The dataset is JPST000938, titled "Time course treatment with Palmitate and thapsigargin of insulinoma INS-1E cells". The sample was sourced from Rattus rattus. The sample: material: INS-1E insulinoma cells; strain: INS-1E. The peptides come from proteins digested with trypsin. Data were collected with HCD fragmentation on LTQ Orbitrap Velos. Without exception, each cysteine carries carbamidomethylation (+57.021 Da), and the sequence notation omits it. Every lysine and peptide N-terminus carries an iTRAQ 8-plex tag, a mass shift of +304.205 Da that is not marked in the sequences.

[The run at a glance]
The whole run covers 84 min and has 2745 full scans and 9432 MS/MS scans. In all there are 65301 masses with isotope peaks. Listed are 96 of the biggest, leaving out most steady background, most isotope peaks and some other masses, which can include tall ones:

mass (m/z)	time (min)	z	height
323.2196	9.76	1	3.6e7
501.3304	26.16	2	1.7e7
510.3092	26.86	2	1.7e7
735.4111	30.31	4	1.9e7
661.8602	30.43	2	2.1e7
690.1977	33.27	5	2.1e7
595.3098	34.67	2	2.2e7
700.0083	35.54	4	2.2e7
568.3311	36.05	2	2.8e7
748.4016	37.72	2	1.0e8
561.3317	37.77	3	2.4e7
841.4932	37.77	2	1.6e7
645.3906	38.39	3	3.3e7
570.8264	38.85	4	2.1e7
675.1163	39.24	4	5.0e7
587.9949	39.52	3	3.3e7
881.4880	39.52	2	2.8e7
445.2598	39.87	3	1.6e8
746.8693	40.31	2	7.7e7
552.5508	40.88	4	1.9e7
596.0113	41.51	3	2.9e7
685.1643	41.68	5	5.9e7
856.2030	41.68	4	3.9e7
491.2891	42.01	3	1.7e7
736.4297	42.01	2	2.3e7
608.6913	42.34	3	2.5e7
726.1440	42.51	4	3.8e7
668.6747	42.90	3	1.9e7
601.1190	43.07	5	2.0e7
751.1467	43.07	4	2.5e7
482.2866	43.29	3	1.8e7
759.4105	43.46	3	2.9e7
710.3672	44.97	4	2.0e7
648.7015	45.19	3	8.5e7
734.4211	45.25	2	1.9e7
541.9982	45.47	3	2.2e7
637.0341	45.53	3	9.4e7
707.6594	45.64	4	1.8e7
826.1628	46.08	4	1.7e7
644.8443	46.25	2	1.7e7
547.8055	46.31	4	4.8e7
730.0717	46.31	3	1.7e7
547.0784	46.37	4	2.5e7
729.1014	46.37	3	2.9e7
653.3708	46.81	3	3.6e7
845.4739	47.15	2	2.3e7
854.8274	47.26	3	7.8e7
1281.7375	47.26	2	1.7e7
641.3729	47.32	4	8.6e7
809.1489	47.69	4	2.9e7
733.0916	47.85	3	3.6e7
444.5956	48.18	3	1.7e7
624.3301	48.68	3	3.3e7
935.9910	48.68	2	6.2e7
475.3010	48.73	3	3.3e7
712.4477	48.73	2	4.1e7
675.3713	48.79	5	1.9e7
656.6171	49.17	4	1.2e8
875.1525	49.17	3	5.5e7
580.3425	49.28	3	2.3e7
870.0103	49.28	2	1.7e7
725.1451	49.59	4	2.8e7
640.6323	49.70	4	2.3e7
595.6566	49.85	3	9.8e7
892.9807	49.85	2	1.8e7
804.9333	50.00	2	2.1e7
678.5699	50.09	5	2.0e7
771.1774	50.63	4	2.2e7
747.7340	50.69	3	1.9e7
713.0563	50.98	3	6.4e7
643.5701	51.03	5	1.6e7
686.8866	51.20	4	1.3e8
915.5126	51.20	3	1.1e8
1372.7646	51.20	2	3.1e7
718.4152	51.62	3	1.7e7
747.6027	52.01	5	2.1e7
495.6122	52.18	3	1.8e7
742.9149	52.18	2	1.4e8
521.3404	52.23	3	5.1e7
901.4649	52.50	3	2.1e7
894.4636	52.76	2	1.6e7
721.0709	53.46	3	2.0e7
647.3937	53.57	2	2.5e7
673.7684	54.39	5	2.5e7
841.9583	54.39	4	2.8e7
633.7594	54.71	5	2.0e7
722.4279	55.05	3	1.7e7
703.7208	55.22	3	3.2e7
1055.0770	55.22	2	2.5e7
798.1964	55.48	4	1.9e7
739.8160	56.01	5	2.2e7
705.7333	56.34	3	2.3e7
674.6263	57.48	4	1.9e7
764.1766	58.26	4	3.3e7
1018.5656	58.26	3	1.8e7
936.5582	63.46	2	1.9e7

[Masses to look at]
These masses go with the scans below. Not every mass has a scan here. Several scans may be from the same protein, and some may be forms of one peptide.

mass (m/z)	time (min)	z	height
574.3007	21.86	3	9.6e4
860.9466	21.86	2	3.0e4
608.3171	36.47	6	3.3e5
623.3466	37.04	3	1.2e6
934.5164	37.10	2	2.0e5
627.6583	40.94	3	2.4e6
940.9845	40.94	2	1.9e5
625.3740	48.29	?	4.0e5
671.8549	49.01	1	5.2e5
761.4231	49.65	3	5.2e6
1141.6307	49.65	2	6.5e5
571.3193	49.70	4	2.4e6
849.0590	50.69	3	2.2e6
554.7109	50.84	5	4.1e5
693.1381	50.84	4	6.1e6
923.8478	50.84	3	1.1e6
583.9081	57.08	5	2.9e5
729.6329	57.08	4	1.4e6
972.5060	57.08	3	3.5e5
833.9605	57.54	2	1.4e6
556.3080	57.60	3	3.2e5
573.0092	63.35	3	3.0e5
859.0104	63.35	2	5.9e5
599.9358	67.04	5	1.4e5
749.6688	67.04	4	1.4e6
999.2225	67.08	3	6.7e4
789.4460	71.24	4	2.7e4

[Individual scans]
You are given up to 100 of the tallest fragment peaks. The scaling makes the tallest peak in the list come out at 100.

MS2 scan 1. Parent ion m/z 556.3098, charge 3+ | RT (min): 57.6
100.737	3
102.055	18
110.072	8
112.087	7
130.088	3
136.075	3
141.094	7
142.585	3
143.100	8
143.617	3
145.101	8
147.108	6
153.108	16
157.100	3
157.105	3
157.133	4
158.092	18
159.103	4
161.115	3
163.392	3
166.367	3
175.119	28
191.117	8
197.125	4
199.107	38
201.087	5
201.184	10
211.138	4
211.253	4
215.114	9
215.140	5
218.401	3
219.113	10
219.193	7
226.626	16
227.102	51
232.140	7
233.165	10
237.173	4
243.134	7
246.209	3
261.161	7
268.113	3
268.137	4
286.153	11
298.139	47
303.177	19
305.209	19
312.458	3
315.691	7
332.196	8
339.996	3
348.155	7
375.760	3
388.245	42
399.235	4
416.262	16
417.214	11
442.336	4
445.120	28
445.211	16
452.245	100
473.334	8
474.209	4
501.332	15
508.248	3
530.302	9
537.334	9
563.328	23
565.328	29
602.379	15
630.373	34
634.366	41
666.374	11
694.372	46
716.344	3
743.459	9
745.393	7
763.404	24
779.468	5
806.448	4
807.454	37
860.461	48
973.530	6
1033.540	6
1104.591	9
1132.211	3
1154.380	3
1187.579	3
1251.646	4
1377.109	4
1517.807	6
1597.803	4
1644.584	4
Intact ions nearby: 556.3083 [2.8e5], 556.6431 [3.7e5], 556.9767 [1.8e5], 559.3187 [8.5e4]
Candidates:
#1 M[Oxidation]LELPEAFLAGR: 0.99
From: Aromatic-L-amino-acid decarboxylase (Ddc, P14173, Rattus norvegicus)
Assignments: 175.12 [y_1], 232.14 [y_2], 303.18 [y_3], 416.26 [y_4], 563.33 [y_5], 634.37 [y_6], 763.40 [y_7], 860.46 [y_8], 973.53 [y_9], 452.25 [b_1], 565.33 [b_2], 694.37 [b_3], 807.45 [b_4], 1033.54 [b_6], 1104.59 [b_7], 1251.65 [b_8], 157.11 [y_1-18], 158.09 [y_1-17], 215.11 [y_2-17], 286.15 [y_3-17], 399.24 [y_4-17], 745.39 [y_7-18], 501.33 [b_2-64], 630.37 [b_3-64], 743.46 [b_4-64], 537.33 [a_2], 666.37 [a_3], 779.47 [a_4], 191.12 [internal AF-28], 199.11 [internal PE-28], 201.09 [internal EA], 215.14 [internal LE-28], 219.11 [internal AF], 227.10 [internal PE], 233.17 [internal FL-28], 243.13 [internal LE], 261.16 [internal FL], 298.14 [internal PEA], 332.20 [internal AFL], 348.16 [internal EAF], 445.21 [internal PEAF], 102.06 [immonium E], 112.09 [immonium R-17], 305.21 [intact tag]

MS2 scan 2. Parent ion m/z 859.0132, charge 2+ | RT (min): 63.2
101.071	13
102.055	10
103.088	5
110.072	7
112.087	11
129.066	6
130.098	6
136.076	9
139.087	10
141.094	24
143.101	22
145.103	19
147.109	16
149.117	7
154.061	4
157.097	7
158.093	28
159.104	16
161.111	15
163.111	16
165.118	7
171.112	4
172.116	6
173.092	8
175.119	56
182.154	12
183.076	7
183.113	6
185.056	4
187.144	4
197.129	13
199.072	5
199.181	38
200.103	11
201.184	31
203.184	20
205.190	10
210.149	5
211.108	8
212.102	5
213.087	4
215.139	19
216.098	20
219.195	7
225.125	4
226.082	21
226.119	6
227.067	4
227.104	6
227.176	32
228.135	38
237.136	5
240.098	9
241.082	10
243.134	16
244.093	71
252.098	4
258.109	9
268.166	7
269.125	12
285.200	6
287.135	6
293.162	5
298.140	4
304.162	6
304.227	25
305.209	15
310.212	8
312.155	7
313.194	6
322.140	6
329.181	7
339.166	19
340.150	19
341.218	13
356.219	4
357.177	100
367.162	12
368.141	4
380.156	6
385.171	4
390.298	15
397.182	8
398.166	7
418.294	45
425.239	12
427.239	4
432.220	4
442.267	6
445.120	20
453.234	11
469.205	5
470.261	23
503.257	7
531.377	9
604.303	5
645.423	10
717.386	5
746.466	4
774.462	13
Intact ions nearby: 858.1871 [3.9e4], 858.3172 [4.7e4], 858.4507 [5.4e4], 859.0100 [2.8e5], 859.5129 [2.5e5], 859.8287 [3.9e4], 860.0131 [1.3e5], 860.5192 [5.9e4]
Candidates:
#1 IINELILTAQER: 0.99
From: Far upstream element binding protein 3 (Fubp3, G3V829, Rattus norvegicus)
Assignments: 175.12 [y_1], 304.16 [y_2], 432.22 [y_3], 503.26 [y_4], 604.30 [y_5], 717.39 [y_6], 418.29 [b_1], 531.38 [b_2], 645.42 [b_3], 774.46 [b_4], 158.09 [y_1-17], 287.14 [y_2-17], 390.30 [a_1], 746.47 [a_4], 101.07 [immonium Q], 102.06 [immonium E], 112.09 [immonium R-17], 305.21 [intact tag]

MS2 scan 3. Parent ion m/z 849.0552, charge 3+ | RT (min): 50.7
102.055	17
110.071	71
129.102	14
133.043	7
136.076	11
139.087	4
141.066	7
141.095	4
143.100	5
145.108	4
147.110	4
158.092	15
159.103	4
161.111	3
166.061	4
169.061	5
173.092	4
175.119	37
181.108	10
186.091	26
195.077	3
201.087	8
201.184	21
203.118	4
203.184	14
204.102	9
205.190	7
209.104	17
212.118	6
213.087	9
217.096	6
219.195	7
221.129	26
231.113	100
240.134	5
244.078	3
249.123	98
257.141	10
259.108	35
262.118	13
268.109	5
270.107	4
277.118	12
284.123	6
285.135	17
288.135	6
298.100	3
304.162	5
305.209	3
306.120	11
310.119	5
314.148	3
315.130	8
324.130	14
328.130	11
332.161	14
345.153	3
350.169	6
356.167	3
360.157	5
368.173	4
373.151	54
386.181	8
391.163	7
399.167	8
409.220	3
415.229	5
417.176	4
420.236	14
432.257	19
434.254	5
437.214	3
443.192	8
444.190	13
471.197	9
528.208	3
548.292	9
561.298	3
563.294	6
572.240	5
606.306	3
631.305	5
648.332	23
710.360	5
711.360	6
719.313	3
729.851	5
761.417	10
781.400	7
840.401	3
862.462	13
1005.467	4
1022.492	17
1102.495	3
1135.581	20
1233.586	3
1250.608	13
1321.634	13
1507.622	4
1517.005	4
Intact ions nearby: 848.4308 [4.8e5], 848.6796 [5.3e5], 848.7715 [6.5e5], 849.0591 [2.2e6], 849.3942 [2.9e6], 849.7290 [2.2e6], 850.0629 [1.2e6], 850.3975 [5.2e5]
Candidates: none found

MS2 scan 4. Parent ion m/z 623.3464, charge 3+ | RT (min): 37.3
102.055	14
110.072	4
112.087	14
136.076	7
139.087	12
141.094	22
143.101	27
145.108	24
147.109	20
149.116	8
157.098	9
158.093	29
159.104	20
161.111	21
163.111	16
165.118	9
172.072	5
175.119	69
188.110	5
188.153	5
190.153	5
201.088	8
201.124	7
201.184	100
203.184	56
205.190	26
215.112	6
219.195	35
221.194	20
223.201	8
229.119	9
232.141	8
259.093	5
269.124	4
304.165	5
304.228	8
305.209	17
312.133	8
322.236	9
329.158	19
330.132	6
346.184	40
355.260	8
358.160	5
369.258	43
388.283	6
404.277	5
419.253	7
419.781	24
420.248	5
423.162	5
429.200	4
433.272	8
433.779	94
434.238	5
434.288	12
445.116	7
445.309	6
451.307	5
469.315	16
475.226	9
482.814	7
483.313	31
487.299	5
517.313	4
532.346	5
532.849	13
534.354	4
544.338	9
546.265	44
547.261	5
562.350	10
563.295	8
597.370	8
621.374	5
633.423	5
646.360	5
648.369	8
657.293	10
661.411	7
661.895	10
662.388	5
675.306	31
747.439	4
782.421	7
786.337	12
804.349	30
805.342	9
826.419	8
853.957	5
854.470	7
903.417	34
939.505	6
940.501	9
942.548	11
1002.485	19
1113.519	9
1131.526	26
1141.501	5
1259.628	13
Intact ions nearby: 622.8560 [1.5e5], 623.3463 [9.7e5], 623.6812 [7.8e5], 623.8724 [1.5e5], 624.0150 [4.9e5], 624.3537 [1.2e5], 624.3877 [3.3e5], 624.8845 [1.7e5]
Candidates:
#1 KEVVEEAENGR: 0.99
From: Prothymosin alpha (Ptma, P06302, Rattus norvegicus)
Assignments: 175.12 [y_1], 232.14 [y_2], 346.18 [y_3], 475.23 [y_4], 546.27 [y_5], 675.31 [y_6], 804.35 [y_7], 903.42 [y_8], 1002.49 [y_9], 1131.53 [y_10], 369.26 [b_1^2], 433.78 [b_2^2], 483.31 [b_3^2], 532.85 [b_4^2], 597.37 [b_5^2], 661.90 [b_6^2], 158.09 [y_1-17], 215.11 [y_2-17], 329.16 [y_3-17], 657.29 [y_6-18], 786.34 [y_7-18], 1113.52 [y_10-18], 172.07 [internal NG], 201.09 [internal EA], 201.12 [internal EV-28], 229.12 [internal EV], 259.09 [internal EE], 330.13 [internal EEA], 358.16 [internal VEE], 429.20 [internal VEEA], 102.06 [immonium E], 112.09 [immonium R-17], 305.21 [intact tag], 434.29 [b_2^2 isotope], 547.26 [y_5 isotope], 662.39 [b_6^2 isotope], 805.34 [y_7 isotope]

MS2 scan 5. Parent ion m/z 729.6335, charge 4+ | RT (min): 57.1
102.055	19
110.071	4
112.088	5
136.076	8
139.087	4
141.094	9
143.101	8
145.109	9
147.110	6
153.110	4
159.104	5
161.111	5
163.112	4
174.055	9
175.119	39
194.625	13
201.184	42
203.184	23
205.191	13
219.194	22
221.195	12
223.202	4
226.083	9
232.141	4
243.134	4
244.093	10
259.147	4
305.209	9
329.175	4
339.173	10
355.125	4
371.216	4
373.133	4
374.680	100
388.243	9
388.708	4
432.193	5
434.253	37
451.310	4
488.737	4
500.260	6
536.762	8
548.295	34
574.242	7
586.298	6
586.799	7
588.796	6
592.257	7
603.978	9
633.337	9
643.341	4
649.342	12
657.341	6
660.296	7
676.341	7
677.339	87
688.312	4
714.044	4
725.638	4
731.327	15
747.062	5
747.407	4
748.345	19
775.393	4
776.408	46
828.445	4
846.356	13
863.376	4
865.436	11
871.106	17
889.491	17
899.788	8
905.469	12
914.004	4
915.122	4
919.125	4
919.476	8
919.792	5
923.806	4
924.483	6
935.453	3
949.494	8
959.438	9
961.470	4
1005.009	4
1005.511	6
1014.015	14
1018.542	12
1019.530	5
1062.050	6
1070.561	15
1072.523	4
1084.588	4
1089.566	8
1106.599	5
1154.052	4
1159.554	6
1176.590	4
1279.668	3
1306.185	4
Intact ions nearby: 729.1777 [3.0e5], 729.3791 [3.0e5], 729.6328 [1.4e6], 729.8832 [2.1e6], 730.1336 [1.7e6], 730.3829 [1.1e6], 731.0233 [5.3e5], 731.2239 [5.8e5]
Candidates:
#1 ENEVLEAW[Dioxidation]KSLLDACEGRR: 0.85
From: Spectrin beta chain (Sptbn1, A6JQC5, Rattus norvegicus)
Assignments: 175.12 [y_1], 388.24 [y_3], 194.63 [y_3^2], 259.15 [y_4^2], 748.35 [y_6], 374.68 [y_6^2], 863.38 [y_7], 432.19 [y_7^2], 488.74 [y_8^2], 1176.59 [y_10], 588.80 [y_10^2], 949.49 [y_13^2], 633.34 [y_13^3], 1014.02 [y_14^2], 676.34 [y_14^3], 1070.56 [y_15^2], 714.04 [y_15^3], 747.06 [y_16^3], 434.25 [b_1], 548.30 [b_2], 677.34 [b_3], 776.41 [b_4], 889.49 [b_5], 1018.54 [b_6], 1089.57 [b_7], 914.00 [b_10^2], 1084.59 [b_13^2], 371.22 [y_3-17], 500.26 [y_4-17], 731.33 [y_6-17], 846.36 [y_7-17], 959.44 [y_8-17], 536.76 [y_9-17^2], 1159.55 [y_10-17], 1005.01 [y_14-18^2], 1005.51 [y_14-17^2], 1062.05 [y_15-17^2], 1072.52 [b_7-17], 905.47 [b_10-17^2], 649.34 [a_3], 226.08 [internal NE-18], 243.13 [internal LE], 244.09 [internal NE], 102.06 [immonium E], 112.09 [immonium R-17], 305.21 [intact tag], 747.41 [y_16^3 isotope], 1019.53 [b_6 isotope]

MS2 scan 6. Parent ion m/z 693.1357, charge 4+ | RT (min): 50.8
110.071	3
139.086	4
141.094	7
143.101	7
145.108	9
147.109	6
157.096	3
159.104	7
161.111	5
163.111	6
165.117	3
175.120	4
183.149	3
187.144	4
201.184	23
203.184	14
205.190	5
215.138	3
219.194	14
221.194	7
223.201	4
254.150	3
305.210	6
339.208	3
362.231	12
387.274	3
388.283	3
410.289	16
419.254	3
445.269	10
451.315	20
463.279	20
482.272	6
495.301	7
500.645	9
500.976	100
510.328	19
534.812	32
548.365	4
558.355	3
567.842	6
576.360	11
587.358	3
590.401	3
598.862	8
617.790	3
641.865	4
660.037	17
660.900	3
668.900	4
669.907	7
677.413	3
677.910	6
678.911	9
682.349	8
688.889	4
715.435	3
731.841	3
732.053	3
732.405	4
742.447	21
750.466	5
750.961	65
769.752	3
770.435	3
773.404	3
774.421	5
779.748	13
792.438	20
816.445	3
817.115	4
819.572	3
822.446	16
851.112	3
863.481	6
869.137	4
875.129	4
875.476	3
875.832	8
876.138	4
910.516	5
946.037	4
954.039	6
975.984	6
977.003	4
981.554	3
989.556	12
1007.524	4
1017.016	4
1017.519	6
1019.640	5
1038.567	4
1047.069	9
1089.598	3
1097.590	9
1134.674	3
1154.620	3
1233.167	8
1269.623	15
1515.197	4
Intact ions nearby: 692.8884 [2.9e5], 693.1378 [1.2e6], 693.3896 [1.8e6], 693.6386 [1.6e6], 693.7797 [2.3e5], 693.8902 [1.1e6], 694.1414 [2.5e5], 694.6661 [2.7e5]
Candidates:
#1 GTITDASGFDPLRDAEVLRK: 0.99
From: Annexin (Anxa11, F7FLB7, Rattus norvegicus)
Assignments: 451.32 [y_1], 819.57 [y_4], 410.29 [y_4^2], 1019.64 [y_6], 510.33 [y_6^2], 1134.67 [y_7], 567.84 [y_7^2], 750.96 [y_10^2], 500.98 [y_10^3], 910.52 [y_13^2], 954.04 [y_14^2], 989.56 [y_15^2], 660.04 [y_15^3], 1047.07 [y_16^2], 1097.59 [y_17^2], 732.05 [y_17^3], 769.75 [y_18^3], 362.23 [b_1], 463.28 [b_2], 576.36 [b_3], 677.41 [b_4], 792.44 [b_5], 863.48 [b_6], 1007.52 [b_8], 1269.62 [b_10], 975.98 [b_16^2], 590.40 [y_2-17], 742.45 [y_10-17^2], 1038.57 [y_16-17^2], 445.27 [b_2-18], 558.36 [b_3-18], 774.42 [b_5-18], 1017.02 [b_17-17^2], 548.37 [a_3], 688.89 [precursor-17^4], 187.14 [internal TI-28], 215.14 [internal TI], 482.27 [internal DPLR], 682.35 [internal PLRDAE], 305.21 [intact tag], 1017.52 [b_17-17^2 isotope]

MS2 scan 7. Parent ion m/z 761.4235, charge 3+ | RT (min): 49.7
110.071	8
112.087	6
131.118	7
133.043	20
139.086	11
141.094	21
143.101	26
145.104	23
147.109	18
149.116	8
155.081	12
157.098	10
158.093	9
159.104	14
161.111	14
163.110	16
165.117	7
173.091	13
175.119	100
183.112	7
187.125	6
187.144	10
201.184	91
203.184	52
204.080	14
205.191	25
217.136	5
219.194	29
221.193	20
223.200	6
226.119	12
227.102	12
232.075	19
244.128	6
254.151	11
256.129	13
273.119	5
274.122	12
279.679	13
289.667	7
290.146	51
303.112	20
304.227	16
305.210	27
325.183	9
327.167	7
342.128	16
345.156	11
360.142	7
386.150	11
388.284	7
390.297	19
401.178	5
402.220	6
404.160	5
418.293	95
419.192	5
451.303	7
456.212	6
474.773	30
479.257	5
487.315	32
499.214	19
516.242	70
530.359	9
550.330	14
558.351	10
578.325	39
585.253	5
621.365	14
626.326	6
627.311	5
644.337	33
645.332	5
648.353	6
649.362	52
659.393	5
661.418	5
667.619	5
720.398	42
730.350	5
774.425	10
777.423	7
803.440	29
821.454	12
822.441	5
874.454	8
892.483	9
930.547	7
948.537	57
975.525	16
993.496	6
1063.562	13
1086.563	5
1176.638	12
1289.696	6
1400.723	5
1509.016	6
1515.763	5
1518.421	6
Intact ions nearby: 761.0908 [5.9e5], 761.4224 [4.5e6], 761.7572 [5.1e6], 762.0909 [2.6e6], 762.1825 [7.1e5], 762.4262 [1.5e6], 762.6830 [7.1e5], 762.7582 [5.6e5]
Candidates:
#1 LCAATATILDKPEDR: 0.99
From: D-dopachrome decarboxylase (Ddt, P80254, Rattus norvegicus)
Assignments: 175.12 [y_1], 290.15 [y_2], 419.19 [y_3], 516.24 [y_4], 948.54 [y_5], 474.77 [y_5^2], 1063.56 [y_6], 1176.64 [y_7], 418.29 [b_1], 578.33 [b_2], 649.36 [b_3], 720.40 [b_4], 821.45 [b_5], 892.48 [b_6], 158.09 [y_1-17], 273.12 [y_2-17], 401.18 [y_3-18], 499.21 [y_4-17], 930.55 [y_5-18], 803.44 [b_5-18], 874.45 [b_6-18], 975.53 [b_7-18], 390.30 [a_1], 550.33 [a_2], 621.37 [a_3], 155.08 [internal AT-18], 173.09 [internal AT], 204.08 [internal CA-28], 226.12 [internal AAT-18], 227.10 [internal PE], 232.08 [internal CA], 244.13 [internal AAT], 303.11 [internal CAA], 342.13 [internal PED], 404.16 [internal CAAT], 530.36 [internal KP], 659.39 [internal KPE], 661.42 [internal LDK], 774.43 [internal DKPE], 112.09 [immonium R-17], 133.04 [immonium C(cam)], 305.21 [intact tag]

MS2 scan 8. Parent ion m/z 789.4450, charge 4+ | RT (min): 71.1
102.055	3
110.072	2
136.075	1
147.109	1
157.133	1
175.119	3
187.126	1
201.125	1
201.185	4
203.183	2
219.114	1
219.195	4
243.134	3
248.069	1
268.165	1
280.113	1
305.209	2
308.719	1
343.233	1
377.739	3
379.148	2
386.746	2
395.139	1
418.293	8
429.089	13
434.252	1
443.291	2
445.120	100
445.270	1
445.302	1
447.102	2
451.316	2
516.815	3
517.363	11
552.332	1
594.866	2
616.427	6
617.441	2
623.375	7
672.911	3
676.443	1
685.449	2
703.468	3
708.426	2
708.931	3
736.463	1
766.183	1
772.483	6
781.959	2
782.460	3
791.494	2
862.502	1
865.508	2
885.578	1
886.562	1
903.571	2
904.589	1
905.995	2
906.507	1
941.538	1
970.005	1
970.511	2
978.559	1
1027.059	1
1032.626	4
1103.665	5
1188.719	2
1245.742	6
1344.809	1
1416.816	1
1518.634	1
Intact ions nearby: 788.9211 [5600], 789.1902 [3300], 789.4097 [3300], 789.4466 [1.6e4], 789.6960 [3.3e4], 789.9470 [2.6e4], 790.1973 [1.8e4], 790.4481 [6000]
Candidates:
#1 LVVSSLEALESCFAVGPIIEKER: 0.99
From: E3 ubiquitin-protein ligase UBR4 (Ubr4, Q2TL32, Rattus norvegicus)
Assignments: 175.12 [y_1], 736.46 [y_3], 865.51 [y_4], 978.56 [y_5], 1188.72 [y_7], 594.87 [y_7^2], 1245.74 [y_8], 623.38 [y_8^2], 1344.81 [y_9], 672.91 [y_9^2], 708.43 [y_10^2], 781.96 [y_11^2], 970.01 [y_14^2], 418.29 [b_1], 517.36 [b_2], 616.43 [b_3], 703.47 [b_4], 903.57 [b_6], 1032.63 [b_7], 1103.67 [b_8], 685.45 [b_4-18], 772.48 [b_5-18], 885.58 [b_6-18], 268.17 [internal GPI], 379.15 [internal CFA], 395.14 [internal SCF], 102.06 [immonium E], 305.21 [intact tag], 617.44 [b_3 isotope], 708.93 [y_10^2 isotope], 782.46 [y_11^2 isotope], 904.59 [b_6 isotope], 970.51 [y_14^2 isotope]

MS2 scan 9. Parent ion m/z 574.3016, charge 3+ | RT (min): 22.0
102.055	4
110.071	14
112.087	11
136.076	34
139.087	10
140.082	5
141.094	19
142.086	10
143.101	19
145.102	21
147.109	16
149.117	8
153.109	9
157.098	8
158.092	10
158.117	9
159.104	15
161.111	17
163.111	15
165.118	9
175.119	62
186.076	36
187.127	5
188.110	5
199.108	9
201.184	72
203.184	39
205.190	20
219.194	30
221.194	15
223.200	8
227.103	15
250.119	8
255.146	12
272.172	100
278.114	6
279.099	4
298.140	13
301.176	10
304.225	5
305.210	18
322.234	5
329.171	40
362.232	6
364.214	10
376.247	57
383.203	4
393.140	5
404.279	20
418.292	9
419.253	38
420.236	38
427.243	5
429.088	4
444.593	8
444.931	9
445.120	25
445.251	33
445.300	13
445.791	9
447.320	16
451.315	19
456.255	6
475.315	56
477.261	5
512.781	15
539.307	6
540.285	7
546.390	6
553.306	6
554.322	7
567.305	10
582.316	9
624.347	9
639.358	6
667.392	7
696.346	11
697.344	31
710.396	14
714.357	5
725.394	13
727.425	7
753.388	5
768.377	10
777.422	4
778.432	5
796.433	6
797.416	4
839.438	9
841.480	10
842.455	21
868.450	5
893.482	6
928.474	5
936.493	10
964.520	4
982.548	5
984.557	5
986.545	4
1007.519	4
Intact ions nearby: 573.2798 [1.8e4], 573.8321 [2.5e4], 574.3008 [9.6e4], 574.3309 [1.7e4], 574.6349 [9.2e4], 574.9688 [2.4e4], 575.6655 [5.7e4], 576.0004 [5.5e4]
Candidates:
#1 NYDAPEAVREPR: 0.99
From: 85/88 kDa calcium-independent phospholipase A2 (Pla2g6, P97570, Rattus norvegicus)
Assignments: 175.12 [y_1], 272.17 [y_2], 727.43 [y_6], 364.21 [y_6^2], 477.26 [y_8^2], 512.78 [y_9^2], 419.25 [b_1], 582.32 [b_2], 697.34 [b_3], 768.38 [b_4], 158.09 [y_1-17], 255.15 [y_2-17], 383.20 [y_3-18], 539.31 [y_4-18], 540.29 [y_4-17], 639.36 [y_5-17], 710.40 [y_6-17], 839.44 [y_7-17], 936.49 [y_8-17], 1007.52 [y_9-17], 554.32 [a_2], 298.14 [internal APE], 456.26 [internal EAVR], 553.31 [internal PEAVR], 102.06 [immonium E], 112.09 [immonium R-17], 136.08 [immonium Y], 305.21 [intact tag]

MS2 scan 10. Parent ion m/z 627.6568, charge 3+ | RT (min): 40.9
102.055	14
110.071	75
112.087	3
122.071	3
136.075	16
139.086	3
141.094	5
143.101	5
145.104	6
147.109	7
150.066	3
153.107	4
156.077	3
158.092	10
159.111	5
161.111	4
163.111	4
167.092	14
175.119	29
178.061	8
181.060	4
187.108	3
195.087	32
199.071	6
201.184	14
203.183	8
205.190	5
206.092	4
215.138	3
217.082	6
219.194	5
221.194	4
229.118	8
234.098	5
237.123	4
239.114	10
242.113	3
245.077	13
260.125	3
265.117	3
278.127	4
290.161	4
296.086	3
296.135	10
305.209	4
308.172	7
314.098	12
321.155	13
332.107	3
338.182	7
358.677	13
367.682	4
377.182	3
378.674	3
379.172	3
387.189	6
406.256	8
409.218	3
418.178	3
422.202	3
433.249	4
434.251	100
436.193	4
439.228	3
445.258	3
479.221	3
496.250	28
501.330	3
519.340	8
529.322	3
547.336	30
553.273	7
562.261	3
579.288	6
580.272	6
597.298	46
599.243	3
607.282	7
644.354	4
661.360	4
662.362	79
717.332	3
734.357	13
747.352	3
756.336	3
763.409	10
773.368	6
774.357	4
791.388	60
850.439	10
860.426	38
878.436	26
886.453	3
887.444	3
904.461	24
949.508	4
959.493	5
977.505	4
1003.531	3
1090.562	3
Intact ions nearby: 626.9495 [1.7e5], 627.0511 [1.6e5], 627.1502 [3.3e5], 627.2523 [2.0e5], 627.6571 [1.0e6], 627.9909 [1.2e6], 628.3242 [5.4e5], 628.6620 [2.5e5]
Candidates:
#1 EIDESVLGHTGTYR: 0.99
From: Mitochondrial import inner membrane translocase subunit TIM44 (Timm44, O35094, Rattus norvegicus)
Assignments: 175.12 [y_1], 338.18 [y_2], 439.23 [y_3], 496.25 [y_4], 597.30 [y_5], 734.36 [y_6], 367.68 [y_6^2], 904.46 [y_8], 1003.53 [y_9], 434.25 [b_1], 547.34 [b_2], 662.36 [b_3], 878.44 [b_5], 977.51 [b_6], 158.09 [y_1-17], 321.16 [y_2-17], 422.20 [y_3-17], 479.22 [y_4-17], 579.29 [y_5-18], 580.27 [y_5-17], 717.33 [y_6-17], 358.68 [y_6-18^2], 774.36 [y_7-17], 387.19 [y_7-18^2], 886.45 [y_8-18], 887.44 [y_8-17], 529.32 [b_2-18], 644.35 [b_3-18], 860.43 [b_5-18], 959.49 [b_6-18], 406.26 [a_1], 519.34 [a_2], 850.44 [a_5], 949.51 [a_6], 159.11 [internal SV-28], 167.09 [internal GH-28], 187.11 [internal SV], 195.09 [internal GH], 199.07 [internal ES-18], 217.08 [internal ES], 229.12 [internal ID], 237.12 [internal TY-28], 239.11 [internal HT], 242.11 [internal TGT-18], 245.08 [internal DE], 260.13 [internal TGT], 265.12 [internal TY], 278.13 [internal GHT-18], 296.14 [internal GHT], 308.17 [internal LGH], 314.10 [internal DES-18], 332.11 [internal DES], 409.22 [internal LGHT], 102.06 [immonium E], 110.07 [immonium H], 112.09 [immonium R-17], 136.08 [immonium Y], 305.21 [intact tag]

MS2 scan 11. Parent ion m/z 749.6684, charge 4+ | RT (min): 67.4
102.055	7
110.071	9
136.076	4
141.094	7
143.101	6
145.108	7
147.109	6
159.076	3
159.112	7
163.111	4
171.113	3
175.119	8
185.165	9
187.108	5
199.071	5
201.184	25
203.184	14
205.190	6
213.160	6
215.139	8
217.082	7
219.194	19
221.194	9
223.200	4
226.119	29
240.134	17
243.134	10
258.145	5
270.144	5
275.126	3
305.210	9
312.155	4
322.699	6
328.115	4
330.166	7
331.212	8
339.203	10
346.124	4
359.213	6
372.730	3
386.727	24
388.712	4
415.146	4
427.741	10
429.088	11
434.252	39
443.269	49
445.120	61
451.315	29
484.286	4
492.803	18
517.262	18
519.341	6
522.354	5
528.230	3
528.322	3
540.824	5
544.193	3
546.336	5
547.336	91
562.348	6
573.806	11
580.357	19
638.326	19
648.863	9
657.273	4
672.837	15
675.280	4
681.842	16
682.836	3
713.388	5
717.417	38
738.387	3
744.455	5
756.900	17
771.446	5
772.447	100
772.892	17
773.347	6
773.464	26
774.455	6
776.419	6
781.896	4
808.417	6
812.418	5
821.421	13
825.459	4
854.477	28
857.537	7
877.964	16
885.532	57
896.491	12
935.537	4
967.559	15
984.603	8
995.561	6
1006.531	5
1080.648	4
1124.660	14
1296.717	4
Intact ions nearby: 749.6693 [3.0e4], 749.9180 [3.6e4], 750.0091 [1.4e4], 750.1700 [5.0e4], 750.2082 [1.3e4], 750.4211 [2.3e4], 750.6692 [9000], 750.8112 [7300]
Candidates:
#1 ELPQLVASVIESESEILHHEK: 0.99
From: E3 ubiquitin-protein ligase UBR4 (Ubr4, Q2TL32, Rattus norvegicus)
Assignments: 451.32 [y_1], 580.36 [y_2], 717.42 [y_3], 359.21 [y_3^2], 854.48 [y_4], 427.74 [y_4^2], 967.56 [y_5], 484.29 [y_5^2], 1080.65 [y_6], 540.82 [y_6^2], 1296.72 [y_8], 648.86 [y_8^2], 713.39 [y_9^2], 756.90 [y_10^2], 821.42 [y_11^2], 877.96 [y_12^2], 1006.53 [y_15^2], 434.25 [b_1], 547.34 [b_2], 772.45 [b_4], 885.53 [b_5], 984.60 [b_6], 562.35 [y_2-18], 812.42 [y_11-18^2], 1124.66 [b_8-18], 519.34 [a_2], 744.46 [a_4], 857.54 [a_5], 159.08 [internal AS], 159.11 [internal SV-28], 171.11 [internal VA], 185.17 [internal LV-28], 187.11 [internal SV], 199.07 [internal ES-18], 213.16 [internal LV], 215.14 [internal IE-28], 217.08 [internal ES], 226.12 [internal PQ], 240.13 [internal VAS-18], 243.13 [internal IE], 258.15 [internal VAS], 275.13 [internal HH], 312.16 [internal IES-18], 328.12 [internal ESE-18], 330.17 [internal IES], 339.20 [internal LPQ], 346.12 [internal ESE], 102.06 [immonium E], 110.07 [immonium H], 305.21 [intact tag], 773.46 [b_4 isotope], 774.46 [b_4 2nd isotope]

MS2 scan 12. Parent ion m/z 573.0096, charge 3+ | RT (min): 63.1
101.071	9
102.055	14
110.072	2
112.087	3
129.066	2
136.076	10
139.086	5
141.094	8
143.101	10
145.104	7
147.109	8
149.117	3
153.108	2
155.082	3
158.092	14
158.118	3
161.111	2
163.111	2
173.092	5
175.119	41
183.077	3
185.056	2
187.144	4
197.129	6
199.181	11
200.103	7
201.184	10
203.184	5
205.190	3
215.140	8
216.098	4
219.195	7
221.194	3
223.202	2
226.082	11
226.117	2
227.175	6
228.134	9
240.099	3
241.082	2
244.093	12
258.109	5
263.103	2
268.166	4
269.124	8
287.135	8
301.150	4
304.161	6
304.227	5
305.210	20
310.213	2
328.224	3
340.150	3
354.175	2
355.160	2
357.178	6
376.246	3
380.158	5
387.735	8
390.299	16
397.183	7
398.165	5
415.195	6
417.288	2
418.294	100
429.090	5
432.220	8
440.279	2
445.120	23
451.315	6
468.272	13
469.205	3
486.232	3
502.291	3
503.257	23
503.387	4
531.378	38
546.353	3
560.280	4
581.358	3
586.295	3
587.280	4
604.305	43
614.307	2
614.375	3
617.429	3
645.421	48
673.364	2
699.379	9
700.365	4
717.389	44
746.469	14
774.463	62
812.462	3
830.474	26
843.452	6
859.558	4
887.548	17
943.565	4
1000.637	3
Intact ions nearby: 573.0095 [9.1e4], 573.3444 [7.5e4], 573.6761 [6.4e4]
The same neutral mass as scan 2, at another charge and at about the same time. Recurring here: scan 2's b_3, b_4, y_1, y_2, y_3, y_4, y_5 and y_6.
Candidates:
#1 IINELILTAQER: 0.99
From: Far upstream element binding protein 3 (Fubp3, G3V829, Rattus norvegicus)
Assignments: 175.12 [y_1], 304.16 [y_2], 432.22 [y_3], 503.26 [y_4], 604.31 [y_5], 717.39 [y_6], 830.47 [y_7], 943.57 [y_8], 418.29 [b_1], 531.38 [b_2], 645.42 [b_3], 774.46 [b_4], 887.55 [b_5], 1000.64 [b_6], 158.09 [y_1-17], 287.14 [y_2-17], 415.20 [y_3-17], 486.23 [y_4-17], 586.30 [y_5-18], 587.28 [y_5-17], 699.38 [y_6-18], 700.37 [y_6-17], 812.46 [y_7-18], 390.30 [a_1], 503.39 [a_2], 617.43 [a_3], 746.47 [a_4], 859.56 [a_5], 155.08 [internal TA-18], 173.09 [internal TA], 187.14 [internal LT-28], 197.13 [internal LT-18], 199.18 [internal LI-28], 200.10 [internal AQ], 215.14 [internal LT], 216.10 [internal NE-28], 226.08 [internal NE-18], 227.18 [internal LI], 228.13 [internal IN], 240.10 [internal QE-18], 244.09 [internal NE], 258.11 [internal QE], 301.15 [internal TAQ], 310.21 [internal ILT-18], 328.22 [internal ILT], 357.18 [internal INE], 101.07 [immonium Q], 102.06 [immonium E], 112.09 [immonium R-17], 305.21 [intact tag]

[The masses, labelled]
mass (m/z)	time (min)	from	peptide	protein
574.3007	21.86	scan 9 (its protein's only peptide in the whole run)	NYDAPEAVREPR	Pla2g6 (rests on one peptide)
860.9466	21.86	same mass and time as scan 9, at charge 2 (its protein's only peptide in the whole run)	NYDAPEAVREPR	Pla2g6 (rests on one peptide)
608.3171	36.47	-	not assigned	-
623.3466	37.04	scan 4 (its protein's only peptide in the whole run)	KEVVEEAENGR	Ptma (rests on one peptide)
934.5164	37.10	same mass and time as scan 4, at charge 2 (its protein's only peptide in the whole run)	KEVVEEAENGR	Ptma (rests on one peptide)
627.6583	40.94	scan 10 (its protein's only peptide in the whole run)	EIDESVLGHTGTYR	Timm44 (rests on one peptide)
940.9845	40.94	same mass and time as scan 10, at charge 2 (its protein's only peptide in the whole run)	EIDESVLGHTGTYR	Timm44 (rests on one peptide)
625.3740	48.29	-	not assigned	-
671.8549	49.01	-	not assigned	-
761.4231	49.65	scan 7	LCAATATILDKPEDR	Ddt
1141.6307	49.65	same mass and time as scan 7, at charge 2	LCAATATILDKPEDR	Ddt
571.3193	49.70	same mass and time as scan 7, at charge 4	LCAATATILDKPEDR	Ddt
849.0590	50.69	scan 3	not assigned	-
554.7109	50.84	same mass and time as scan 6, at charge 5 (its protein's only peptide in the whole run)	GTITDASGFDPLRDAEVLRK	Anxa11 (rests on one peptide)
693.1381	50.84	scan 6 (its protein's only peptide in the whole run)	GTITDASGFDPLRDAEVLRK	Anxa11 (rests on one peptide)
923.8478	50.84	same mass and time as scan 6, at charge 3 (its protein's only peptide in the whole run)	GTITDASGFDPLRDAEVLRK	Anxa11 (rests on one peptide)
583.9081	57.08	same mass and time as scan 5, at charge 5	ENEVLEAW[Dioxidation]KSLLDACEGRR	Sptbn1
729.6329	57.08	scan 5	ENEVLEAW[Dioxidation]KSLLDACEGRR	Sptbn1
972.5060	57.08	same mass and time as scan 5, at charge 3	ENEVLEAW[Dioxidation]KSLLDACEGRR	Sptbn1
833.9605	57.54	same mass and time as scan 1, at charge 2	M[Oxidation]LELPEAFLAGR	Ddc
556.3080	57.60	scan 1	M[Oxidation]LELPEAFLAGR	Ddc
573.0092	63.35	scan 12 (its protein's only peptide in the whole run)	IINELILTAQER	Fubp3 (rests on one peptide)
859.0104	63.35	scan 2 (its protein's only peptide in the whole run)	IINELILTAQER	Fubp3 (rests on one peptide)
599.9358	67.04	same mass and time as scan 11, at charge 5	ELPQLVASVIESESEILHHEK	Ubr4
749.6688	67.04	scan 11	ELPQLVASVIESESEILHHEK	Ubr4
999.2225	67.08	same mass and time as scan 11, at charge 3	ELPQLVASVIESESEILHHEK	Ubr4
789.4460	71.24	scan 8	LVVSSLEALESCFAVGPIIEKER	Ubr4

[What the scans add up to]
- Scans 8 and 11: 2 peptides of E3 ubiquitin-protein ligase UBR4 (Ubr4, Q2TL32, Rattus norvegicus). These scans cover residues 48-68 and 2478-2500 of its 5194 residues.